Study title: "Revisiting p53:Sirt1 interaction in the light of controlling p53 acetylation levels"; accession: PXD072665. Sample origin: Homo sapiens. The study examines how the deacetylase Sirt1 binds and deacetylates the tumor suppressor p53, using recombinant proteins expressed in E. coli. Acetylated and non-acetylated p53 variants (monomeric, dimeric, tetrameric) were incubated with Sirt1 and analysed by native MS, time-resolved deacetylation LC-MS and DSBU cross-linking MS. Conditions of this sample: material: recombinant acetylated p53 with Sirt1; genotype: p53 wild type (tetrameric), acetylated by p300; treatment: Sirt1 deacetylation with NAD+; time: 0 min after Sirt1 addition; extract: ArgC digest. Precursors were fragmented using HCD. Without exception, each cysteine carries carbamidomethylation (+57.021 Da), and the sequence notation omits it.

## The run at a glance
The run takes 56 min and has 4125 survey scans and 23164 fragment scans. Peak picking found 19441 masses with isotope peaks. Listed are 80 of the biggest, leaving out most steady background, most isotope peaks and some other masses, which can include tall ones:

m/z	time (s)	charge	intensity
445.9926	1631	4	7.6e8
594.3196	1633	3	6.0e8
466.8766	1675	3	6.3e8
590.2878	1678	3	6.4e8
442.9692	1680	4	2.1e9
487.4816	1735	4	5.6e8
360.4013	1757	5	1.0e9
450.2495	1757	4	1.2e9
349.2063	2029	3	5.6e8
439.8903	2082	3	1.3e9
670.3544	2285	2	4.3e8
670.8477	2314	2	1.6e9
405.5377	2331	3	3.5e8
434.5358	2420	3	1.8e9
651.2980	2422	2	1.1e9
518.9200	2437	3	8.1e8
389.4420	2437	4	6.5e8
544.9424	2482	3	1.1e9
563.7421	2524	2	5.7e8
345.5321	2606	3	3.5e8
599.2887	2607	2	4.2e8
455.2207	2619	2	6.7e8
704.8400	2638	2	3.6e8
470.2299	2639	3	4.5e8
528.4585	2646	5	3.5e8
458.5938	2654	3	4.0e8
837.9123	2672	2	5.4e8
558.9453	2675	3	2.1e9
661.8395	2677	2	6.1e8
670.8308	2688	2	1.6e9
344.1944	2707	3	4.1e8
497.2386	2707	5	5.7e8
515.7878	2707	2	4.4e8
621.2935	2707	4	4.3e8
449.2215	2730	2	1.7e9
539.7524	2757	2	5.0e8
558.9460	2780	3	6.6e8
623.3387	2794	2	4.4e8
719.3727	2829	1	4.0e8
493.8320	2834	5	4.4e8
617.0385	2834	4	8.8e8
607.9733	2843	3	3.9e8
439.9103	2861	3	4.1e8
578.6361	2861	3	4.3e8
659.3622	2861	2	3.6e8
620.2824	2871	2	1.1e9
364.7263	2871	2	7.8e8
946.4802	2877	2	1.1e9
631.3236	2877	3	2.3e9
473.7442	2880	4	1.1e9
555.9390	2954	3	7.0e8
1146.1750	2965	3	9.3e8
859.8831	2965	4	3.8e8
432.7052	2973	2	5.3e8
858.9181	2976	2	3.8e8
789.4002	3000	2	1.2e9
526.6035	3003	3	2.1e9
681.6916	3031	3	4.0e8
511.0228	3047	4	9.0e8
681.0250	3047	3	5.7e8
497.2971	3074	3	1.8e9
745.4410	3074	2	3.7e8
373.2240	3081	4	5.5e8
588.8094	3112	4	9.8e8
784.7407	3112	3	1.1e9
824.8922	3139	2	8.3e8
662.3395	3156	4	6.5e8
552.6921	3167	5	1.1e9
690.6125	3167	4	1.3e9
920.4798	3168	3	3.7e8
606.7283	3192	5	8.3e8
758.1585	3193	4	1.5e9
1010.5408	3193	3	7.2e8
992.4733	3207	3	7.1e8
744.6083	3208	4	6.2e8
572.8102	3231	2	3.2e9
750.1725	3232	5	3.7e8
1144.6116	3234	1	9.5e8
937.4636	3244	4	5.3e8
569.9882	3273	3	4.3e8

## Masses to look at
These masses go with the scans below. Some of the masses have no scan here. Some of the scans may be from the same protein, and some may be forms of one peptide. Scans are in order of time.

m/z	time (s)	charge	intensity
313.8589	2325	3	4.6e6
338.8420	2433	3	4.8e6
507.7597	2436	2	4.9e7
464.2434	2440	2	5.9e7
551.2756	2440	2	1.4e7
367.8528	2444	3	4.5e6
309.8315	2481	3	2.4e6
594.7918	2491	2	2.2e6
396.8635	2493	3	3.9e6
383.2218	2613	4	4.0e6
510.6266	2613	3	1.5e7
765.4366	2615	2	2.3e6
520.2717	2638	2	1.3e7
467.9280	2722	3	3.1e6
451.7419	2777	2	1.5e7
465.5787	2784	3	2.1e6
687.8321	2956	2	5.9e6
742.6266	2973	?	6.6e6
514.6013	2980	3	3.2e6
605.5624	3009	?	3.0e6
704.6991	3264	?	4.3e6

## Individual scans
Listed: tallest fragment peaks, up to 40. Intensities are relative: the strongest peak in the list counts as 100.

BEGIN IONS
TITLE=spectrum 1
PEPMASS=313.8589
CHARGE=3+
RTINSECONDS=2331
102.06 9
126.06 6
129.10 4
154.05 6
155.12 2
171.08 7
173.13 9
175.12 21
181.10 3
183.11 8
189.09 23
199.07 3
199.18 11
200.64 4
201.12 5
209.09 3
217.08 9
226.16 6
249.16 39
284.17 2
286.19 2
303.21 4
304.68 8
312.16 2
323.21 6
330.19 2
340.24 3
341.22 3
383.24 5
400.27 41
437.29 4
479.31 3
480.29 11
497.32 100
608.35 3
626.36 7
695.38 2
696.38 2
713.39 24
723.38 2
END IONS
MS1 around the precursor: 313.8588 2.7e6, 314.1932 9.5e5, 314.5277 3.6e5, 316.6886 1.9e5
Peak assignments:
175.12,y1
303.21,y2
400.27,y3
200.64,y3^2+
497.32,y4
249.16,y4^2+
626.36,y5
713.39,y6
286.19,y2-17
383.24,y3-17
479.31,y4-18
480.29,y4-17
608.35,y5-18
304.68,y5-18^2+
695.38,y6-18
199.18,a2
173.13,int LS-28
183.11,int LS-18
189.09,int SE-28
199.07,int SE-18
201.12,int LS
217.08,int SE
226.16,int PK
323.21,int PPK
102.06,immonium E
Rank 1: ILSEPPKR - very strong
From: NAD-dependent protein deacetylase sirtuin-1 (SIRT1, Q96EB6)

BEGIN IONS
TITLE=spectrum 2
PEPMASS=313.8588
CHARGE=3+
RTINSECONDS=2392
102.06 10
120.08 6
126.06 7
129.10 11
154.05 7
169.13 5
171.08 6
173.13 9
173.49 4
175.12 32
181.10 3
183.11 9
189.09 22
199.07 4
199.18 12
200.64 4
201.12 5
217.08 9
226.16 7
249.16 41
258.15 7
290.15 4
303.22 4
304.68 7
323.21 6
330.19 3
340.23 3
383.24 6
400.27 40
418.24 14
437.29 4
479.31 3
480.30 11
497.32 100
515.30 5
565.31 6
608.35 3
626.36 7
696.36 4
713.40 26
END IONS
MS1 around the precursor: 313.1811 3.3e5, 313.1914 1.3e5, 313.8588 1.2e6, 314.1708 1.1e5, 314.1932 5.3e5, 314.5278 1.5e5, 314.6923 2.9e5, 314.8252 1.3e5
Same precursor as scan 1. The peaks in common include that scan's y1, y2, y3, y3^2+, y4, y4^2+, y5 and y6.
Peak assignments:
175.12,y1
303.22,y2
400.27,y3
200.64,y3^2+
497.32,y4
249.16,y4^2+
626.36,y5
713.40,y6
383.24,y3-17
479.31,y4-18
480.30,y4-17
608.35,y5-18
304.68,y5-18^2+
696.36,y6-17
199.18,a2
173.13,int LS-28
183.11,int LS-18
189.09,int SE-28
199.07,int SE-18
201.12,int LS
217.08,int SE
226.16,int PK
323.21,int PPK
102.06,immonium E
Rank 1: ILSEPPKR - very strong
From: NAD-dependent protein deacetylase sirtuin-1 (SIRT1, Q96EB6)

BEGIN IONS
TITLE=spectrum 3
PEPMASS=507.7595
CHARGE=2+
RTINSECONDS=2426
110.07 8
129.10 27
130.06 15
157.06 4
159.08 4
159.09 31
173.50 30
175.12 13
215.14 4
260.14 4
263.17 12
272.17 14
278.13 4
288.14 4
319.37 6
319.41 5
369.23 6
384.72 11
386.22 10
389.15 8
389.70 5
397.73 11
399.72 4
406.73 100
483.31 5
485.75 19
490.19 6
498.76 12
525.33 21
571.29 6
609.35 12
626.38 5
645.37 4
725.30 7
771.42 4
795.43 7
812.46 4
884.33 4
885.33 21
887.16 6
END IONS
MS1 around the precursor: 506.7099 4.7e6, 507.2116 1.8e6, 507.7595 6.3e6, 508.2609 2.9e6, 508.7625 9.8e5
Peak assignments:
175.12,y1
272.17,y2
525.33,y4
263.17,y4^2+
626.38,y5
812.46,y6
406.73,y6^2+
389.15,b3
490.19,b4
609.35,y5-17
795.43,y6-17
397.73,y6-18^2+
498.76,parent-18^2+
260.14,int WT-28
288.14,int WT
159.09,immonium W
Rank 1: SDWTPRPR - very strong
From: NAD-dependent protein deacetylase sirtuin-1 (SIRT1, Q96EB6)

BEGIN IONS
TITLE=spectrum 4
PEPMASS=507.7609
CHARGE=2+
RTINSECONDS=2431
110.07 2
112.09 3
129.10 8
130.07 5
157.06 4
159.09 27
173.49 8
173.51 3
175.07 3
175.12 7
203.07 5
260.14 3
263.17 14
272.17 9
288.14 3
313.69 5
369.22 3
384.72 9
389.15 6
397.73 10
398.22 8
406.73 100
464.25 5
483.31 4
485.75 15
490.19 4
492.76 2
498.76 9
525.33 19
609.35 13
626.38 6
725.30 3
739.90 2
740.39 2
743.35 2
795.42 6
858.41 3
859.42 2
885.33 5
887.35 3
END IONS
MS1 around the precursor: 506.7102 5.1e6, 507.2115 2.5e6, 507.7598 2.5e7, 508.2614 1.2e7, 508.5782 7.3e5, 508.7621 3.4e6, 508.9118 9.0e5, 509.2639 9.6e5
Same precursor as scan 3 and at about the same time. Shared peaks include that scan's b3, b4, y1, y2, y4, y4^2+, y5 and y6^2+.
Peak assignments:
175.12,y1
272.17,y2
525.33,y4
263.17,y4^2+
626.38,y5
313.69,y5^2+
406.73,y6^2+
464.25,y7^2+
203.07,b2
389.15,b3
490.19,b4
743.35,b6
609.35,y5-17
795.42,y6-17
397.73,y6-18^2+
175.07,a2
498.76,parent-18^2+
260.14,int WT-28
288.14,int WT
112.09,immonium R-17
159.09,immonium W
Rank 1: SDWTPRPR - very strong
From: NAD-dependent protein deacetylase sirtuin-1 (SIRT1, Q96EB6)

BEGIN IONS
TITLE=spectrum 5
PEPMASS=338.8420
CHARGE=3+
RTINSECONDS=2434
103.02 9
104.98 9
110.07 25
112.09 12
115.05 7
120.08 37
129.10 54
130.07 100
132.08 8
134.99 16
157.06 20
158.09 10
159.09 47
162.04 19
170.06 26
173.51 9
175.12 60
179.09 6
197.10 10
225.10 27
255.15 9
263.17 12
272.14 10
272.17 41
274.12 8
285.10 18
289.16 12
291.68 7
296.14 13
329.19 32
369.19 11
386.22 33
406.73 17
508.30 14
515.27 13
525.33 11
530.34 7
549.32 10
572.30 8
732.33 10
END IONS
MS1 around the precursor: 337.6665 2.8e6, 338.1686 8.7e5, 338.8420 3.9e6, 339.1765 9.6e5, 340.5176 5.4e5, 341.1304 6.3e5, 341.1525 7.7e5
Same neutral mass as scan 3, at another charge and at about the same time. Recurring here: that scan's y1, y2, y4, y4^2+ and y6^2+.
Peak assignments:
175.12,y1
272.17,y2
525.33,y4
263.17,y4^2+
406.73,y6^2+
158.09,y1-17
255.15,y2-17
508.30,y4-17
112.09,immonium R-17
159.09,immonium W
Rank 1: SDWTPRPR - very strong
From: NAD-dependent protein deacetylase sirtuin-1 (SIRT1, Q96EB6)

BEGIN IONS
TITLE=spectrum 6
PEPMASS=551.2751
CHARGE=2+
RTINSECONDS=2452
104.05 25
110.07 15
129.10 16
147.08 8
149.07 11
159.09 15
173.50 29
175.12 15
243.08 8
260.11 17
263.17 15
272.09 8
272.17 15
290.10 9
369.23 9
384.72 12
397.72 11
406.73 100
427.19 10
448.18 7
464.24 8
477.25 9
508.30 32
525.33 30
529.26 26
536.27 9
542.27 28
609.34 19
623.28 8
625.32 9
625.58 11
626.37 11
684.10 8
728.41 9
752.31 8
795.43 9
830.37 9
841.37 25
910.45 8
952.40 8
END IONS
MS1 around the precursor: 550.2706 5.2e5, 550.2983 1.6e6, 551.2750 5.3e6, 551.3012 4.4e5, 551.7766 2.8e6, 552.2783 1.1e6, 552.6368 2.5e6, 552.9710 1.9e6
Compared with scan 4, the neutral mass is about 87.03 Da heavier. Recurring here: that scan's y1, y2, y4, y4^2+, y5, y6^2+ and y7^2+. Moved by the same mass: scan 4's b2 to 290.10 (b3 here), b6 to 830.37 (b7 here).
Peak assignments:
175.12,y1
272.17,y2
525.33,y4
263.17,y4^2+
626.37,y5
406.73,y6^2+
464.24,y7^2+
290.10,b3
830.37,b7
508.30,y4-17
609.34,y5-17
795.43,y6-17
397.72,y6-18^2+
910.45,y7-17
272.09,b3-18
147.08,a2
542.27,parent-18^2+
159.09,immonium W
Rank 1: SSDWTPRPR - very strong
From: NAD-dependent protein deacetylase sirtuin-1 (SIRT1, Q96EB6)

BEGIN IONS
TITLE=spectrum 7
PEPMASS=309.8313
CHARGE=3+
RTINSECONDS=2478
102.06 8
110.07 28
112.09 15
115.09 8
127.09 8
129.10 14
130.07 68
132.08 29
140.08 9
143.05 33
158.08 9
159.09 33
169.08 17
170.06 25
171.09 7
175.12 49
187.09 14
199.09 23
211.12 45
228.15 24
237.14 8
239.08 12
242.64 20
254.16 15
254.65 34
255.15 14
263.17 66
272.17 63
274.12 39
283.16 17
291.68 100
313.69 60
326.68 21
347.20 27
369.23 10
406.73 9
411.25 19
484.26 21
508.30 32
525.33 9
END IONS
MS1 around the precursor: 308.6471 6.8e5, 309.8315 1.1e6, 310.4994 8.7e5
Compared with scan 5, this peptide measures about 87.03 Da lighter. Recurring here: that scan's y1, y2, y4, y4^2+ and y6^2+.
Peak assignments:
175.12,y1
272.17,y2
525.33,y4
263.17,y4^2+
313.69,y5^2+
406.73,y6^2+
254.16,y2-18
411.25,y3-17
508.30,y4-17
254.65,y4-17^2+
274.12,a2
112.09,immonium R-17
159.09,immonium W
Rank 1: DWTPRPR - very strong
From: NAD-dependent protein deacetylase sirtuin-1 (SIRT1, Q96EB6)

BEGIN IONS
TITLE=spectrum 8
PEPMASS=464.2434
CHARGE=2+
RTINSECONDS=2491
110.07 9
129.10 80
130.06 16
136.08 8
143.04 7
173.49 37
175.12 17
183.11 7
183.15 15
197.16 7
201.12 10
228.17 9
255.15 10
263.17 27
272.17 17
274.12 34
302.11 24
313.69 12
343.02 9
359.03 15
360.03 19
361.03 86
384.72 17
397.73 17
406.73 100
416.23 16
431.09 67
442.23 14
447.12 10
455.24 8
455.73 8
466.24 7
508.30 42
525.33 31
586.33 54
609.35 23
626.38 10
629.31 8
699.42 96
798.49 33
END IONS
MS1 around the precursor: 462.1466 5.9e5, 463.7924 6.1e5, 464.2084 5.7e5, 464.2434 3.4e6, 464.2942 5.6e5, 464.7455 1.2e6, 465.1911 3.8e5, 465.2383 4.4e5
Same neutral mass as scan 7, in a different charge state and at about the same time. The peaks in common include scan 7's y1, y2, y4, y4^2+, y5^2+ and y6^2+.
Peak assignments:
175.12,y1
272.17,y2
525.33,y4
263.17,y4^2+
626.38,y5
313.69,y5^2+
406.73,y6^2+
302.11,b2
255.15,y2-17
508.30,y4-17
609.35,y5-17
397.73,y6-18^2+
274.12,a2
455.24,parent-18^2+
455.73,parent-17^2+
Rank 1: DWTPRPR - very strong
From: NAD-dependent protein deacetylase sirtuin-1 (SIRT1, Q96EB6)

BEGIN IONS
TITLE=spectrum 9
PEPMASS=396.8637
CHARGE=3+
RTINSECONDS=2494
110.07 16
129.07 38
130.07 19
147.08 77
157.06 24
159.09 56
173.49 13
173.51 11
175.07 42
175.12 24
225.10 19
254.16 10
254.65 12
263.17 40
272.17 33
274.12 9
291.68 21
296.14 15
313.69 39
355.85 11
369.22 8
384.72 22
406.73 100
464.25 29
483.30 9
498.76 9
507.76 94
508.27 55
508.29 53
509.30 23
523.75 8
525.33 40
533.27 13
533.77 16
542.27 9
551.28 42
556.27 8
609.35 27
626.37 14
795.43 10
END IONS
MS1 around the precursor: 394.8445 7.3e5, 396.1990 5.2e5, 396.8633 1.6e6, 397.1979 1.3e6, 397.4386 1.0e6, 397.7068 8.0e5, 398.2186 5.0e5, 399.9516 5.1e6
Compared with scan 6, the neutral mass is about 87.03 Da heavier. Shared peaks include that scan's y1, y2, y4, y4^2+, y5, y6^2+ and y7^2+.
Peak assignments:
175.12,y1
272.17,y2
525.33,y4
263.17,y4^2+
626.37,y5
313.69,y5^2+
406.73,y6^2+
464.25,y7^2+
507.76,y8^2+
551.28,y9^2+
175.07,b2
254.16,y2-18
254.65,y4-17^2+
609.35,y5-17
795.43,y6-17
498.76,y8-18^2+
542.27,y9-18^2+
157.06,b2-18
147.08,a2
159.09,immonium W
Rank 1: SSSDWTPRPR - very strong
From: NAD-dependent protein deacetylase sirtuin-1 (SIRT1, Q96EB6)

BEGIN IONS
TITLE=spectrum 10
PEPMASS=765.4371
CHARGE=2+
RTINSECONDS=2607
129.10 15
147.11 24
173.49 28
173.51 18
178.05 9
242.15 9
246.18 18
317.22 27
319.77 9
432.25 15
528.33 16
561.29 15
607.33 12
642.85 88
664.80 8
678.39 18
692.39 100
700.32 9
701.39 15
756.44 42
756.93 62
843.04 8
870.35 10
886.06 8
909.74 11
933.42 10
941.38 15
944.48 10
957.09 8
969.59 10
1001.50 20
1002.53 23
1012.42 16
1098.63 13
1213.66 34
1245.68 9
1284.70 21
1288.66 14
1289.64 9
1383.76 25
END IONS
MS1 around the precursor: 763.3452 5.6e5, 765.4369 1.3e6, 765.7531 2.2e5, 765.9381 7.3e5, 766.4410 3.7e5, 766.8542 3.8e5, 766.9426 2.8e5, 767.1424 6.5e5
Peak assignments:
147.11,y1
246.18,y2
317.22,y3
432.25,y4
561.29,y5
1245.68,y11
701.39,y12^2+
528.33,b4
969.59,b8
1098.63,b9
1213.66,b10
607.33,b10^2+
1284.70,b11
642.85,b11^2+
1383.76,b12
692.39,b12^2+
129.10,y1-18
756.44,parent-18^2+
756.93,parent-17^2+
Rank 1: KRKDINTIEDAVK - very strong
From: NAD-dependent protein deacetylase sirtuin-1 (SIRT1, Q96EB6)

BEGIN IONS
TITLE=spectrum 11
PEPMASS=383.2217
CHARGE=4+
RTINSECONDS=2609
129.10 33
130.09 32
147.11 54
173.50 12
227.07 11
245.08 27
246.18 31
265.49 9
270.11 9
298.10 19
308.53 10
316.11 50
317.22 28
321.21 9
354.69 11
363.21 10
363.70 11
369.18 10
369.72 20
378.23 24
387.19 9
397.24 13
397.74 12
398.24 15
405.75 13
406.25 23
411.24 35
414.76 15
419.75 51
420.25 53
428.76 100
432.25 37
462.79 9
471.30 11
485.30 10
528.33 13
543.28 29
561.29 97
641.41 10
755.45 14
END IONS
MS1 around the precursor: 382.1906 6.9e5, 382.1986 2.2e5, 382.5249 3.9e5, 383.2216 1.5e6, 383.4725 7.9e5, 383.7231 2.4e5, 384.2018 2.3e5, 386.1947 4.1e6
Same neutral mass as scan 10, in a different charge state and at about the same time. Recurring here: scan 10's b4, y1, y2, y3, y4 and y5.
Peak assignments:
147.11,y1
246.18,y2
317.22,y3
432.25,y4
561.29,y5
528.33,b4
641.41,b5
321.21,b5^2+
755.45,b6
378.23,b6^2+
428.76,b7^2+
485.30,b8^2+
129.10,y1-18
130.09,y1-17
543.28,y5-18
369.72,b6-17^2+
419.75,b7-18^2+
420.25,b7-17^2+
227.07,int ED-18
245.08,int ED
298.10,int EDA-18
316.11,int EDA
Rank 1: KRKDINTIEDAVK - very strong
From: NAD-dependent protein deacetylase sirtuin-1 (SIRT1, Q96EB6)

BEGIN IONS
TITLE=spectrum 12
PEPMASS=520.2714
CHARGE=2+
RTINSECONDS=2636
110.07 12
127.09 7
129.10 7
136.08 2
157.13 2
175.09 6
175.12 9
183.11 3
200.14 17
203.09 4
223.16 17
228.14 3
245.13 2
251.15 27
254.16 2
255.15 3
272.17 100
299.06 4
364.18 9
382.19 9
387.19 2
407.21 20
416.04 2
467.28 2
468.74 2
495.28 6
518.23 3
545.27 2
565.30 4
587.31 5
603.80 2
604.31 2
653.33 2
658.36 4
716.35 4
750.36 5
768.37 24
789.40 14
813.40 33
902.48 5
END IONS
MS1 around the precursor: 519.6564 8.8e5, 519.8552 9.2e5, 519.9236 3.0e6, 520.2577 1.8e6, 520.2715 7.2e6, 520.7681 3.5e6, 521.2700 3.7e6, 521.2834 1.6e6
Peak assignments:
175.12,y1
272.17,y2
545.27,y5
658.36,y6
789.40,y7
902.48,y8
251.15,b2
382.19,b3
495.28,b4
768.37,b7
254.16,y2-18
255.15,y2-17
364.18,b3-18
750.36,b7-18
223.16,a2
467.28,a4
245.13,int LM
387.19,int IGTD
110.07,immonium H
Rank 1: HLMIGTDPR - very strong
From: NAD-dependent protein deacetylase sirtuin-1 (SIRT1, Q96EB6)

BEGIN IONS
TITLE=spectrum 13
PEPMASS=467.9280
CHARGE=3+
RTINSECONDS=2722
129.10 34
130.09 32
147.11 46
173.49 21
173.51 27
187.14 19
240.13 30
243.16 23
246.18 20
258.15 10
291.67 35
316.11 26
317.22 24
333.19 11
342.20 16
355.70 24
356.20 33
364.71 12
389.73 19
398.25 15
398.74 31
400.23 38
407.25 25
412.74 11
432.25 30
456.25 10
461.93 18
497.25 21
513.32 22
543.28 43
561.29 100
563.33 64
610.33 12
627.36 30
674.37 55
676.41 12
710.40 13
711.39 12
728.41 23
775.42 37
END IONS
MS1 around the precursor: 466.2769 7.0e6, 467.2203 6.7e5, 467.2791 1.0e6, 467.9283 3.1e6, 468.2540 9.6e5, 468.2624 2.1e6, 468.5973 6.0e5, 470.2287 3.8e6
Compared with scan 11, this peptide measures about 128.10 Da lighter. Recurring here: scan 11's y1, y2, y3, y4 and y5. Moved by the same mass, divided by the ion's charge: that scan's b4 to 400.23 (b3 here), b5 to 513.32 (b4 here), b6 to 627.36 (b5 here), b7^2+ to 364.71 (b6^2+ here).
Peak assignments:
147.11,y1
246.18,y2
317.22,y3
432.25,y4
561.29,y5
674.37,y6
775.42,y7
400.23,b3
513.32,b4
627.36,b5
728.41,b6
364.71,b6^2+
543.28,b9^2+
129.10,y1-18
130.09,y1-17
610.33,b5-17
710.40,b6-18
355.70,b6-18^2+
356.20,b6-17^2+
412.74,b7-17^2+
461.93,parent-18^3+
316.11,int EDA
Rank 1: RKDINTIEDAVK - very strong
From: NAD-dependent protein deacetylase sirtuin-1 (SIRT1, Q96EB6)

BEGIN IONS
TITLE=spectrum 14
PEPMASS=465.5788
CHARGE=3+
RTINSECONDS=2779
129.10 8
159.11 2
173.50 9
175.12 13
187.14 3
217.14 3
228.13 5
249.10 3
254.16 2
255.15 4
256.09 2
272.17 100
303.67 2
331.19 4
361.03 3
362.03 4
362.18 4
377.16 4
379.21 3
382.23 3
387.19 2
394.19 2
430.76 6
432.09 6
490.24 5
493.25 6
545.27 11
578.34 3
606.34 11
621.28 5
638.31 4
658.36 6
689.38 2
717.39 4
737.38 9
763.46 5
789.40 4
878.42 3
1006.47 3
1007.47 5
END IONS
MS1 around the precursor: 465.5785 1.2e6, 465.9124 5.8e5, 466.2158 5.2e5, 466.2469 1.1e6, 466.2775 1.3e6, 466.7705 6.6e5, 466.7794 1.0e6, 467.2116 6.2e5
Against scan 12, this peptide measures about 355.19 Da heavier. The peaks in common include scan 12's y1, y2, y5, y6 and y7. Shifted by that mass: scan 12's b2 to 606.34 (b5 here), b3 to 737.38 (b6 here).
Peak assignments:
175.12,y1
272.17,y2
545.27,y5
658.36,y6
789.40,y7
228.13,b2
493.25,b4
606.34,b5
303.67,b5^2+
737.38,b6
254.16,y2-18
255.15,y2-17
578.34,a5
379.21,int QHL
387.19,int IGTD
394.19,int QQH
Rank 1: VQQHLMIGTDPR - very strong
From: NAD-dependent protein deacetylase sirtuin-1 (SIRT1, Q96EB6)

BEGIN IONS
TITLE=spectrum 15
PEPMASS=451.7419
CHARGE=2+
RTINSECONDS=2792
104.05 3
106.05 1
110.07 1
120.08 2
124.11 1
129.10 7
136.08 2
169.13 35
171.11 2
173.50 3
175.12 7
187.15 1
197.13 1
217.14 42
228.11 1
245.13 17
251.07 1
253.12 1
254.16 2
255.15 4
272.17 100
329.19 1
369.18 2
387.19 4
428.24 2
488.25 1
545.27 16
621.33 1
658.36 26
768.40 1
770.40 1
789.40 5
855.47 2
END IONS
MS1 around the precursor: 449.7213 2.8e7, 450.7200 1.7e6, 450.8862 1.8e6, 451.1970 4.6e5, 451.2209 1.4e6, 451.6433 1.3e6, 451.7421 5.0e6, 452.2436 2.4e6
Compared with scan 12, this peptide measures about 137.06 Da lighter. Recurring here: that scan's y1, y2, y5, y6 and y7. Shifted by that mass: that scan's b3 to 245.13 (b2 here).
Peak assignments:
175.12,y1
272.17,y2
488.25,y4
545.27,y5
658.36,y6
789.40,y7
245.13,b2
254.16,y2-18
255.15,y2-17
217.14,a2
171.11,int IG
387.19,int IGTD
104.05,immonium M
Rank 1: LMIGTDPR - very strong
From: NAD-dependent protein deacetylase sirtuin-1 (SIRT1, Q96EB6)

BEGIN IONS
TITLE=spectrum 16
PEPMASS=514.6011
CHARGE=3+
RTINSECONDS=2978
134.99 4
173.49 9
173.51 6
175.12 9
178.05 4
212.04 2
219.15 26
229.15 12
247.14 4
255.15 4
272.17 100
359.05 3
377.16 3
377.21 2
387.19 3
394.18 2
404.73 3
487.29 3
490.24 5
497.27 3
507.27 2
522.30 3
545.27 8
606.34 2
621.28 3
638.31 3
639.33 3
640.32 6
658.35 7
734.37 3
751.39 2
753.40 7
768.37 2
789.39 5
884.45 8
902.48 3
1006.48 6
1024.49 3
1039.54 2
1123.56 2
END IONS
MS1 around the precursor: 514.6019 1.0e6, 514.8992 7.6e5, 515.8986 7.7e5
Against scan 14, this peptide measures about 147.07 Da heavier. Recurring here: that scan's y1, y2, y5, y6 and y7. Shifted by that mass, divided by the ion's charge: that scan's b4 to 640.32 (b5 here), b5 to 753.40 (b6 here), b5^2+ to 377.21 (b6^2+ here), b6 to 884.45 (b7 here).
Peak assignments:
175.12,y1
272.17,y2
545.27,y5
658.35,y6
789.39,y7
902.48,y8
1039.54,y9
247.14,b2
640.32,b5
753.40,b6
377.21,b6^2+
884.45,b7
255.15,y2-17
639.33,y11-18^2+
219.15,a2
387.19,int IGTD
394.18,int QQH
507.27,int QQHL
Rank 1: FVQQHLMIGTDPR - very strong
From: NAD-dependent protein deacetylase sirtuin-1 (SIRT1, Q96EB6)

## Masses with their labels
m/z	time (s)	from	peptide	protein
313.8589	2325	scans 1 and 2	ILSEPPKR	SIRT1
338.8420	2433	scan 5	SDWTPRPR	SIRT1
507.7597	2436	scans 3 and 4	SDWTPRPR	SIRT1
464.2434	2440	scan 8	DWTPRPR	SIRT1
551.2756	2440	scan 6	SSDWTPRPR	SIRT1
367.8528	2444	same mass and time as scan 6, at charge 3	SSDWTPRPR	SIRT1
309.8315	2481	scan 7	DWTPRPR	SIRT1
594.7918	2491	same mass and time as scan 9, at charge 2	SSSDWTPRPR	SIRT1
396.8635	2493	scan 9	SSSDWTPRPR	SIRT1
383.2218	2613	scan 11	KRKDINTIEDAVK	SIRT1
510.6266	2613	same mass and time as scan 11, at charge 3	KRKDINTIEDAVK	SIRT1
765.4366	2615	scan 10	KRKDINTIEDAVK	SIRT1
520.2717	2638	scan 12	HLMIGTDPR	SIRT1
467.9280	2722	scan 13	RKDINTIEDAVK	SIRT1
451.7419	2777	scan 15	LMIGTDPR	SIRT1
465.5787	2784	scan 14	VQQHLMIGTDPR	SIRT1
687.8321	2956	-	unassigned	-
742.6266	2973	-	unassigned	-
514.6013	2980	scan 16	FVQQHLMIGTDPR	SIRT1
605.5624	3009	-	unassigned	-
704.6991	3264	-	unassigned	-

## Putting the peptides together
- Scans 1, 2, 3, 4, 5, 6, 7, 8, 9, 10, 11, 12, 13, 14, 15 and 16: 11 peptides of NAD-dependent protein deacetylase sirtuin-1 (SIRT1, Q96EB6). These scans cover residues 172-181, 187-199, 227-234 and 236-248 of its 747 residues.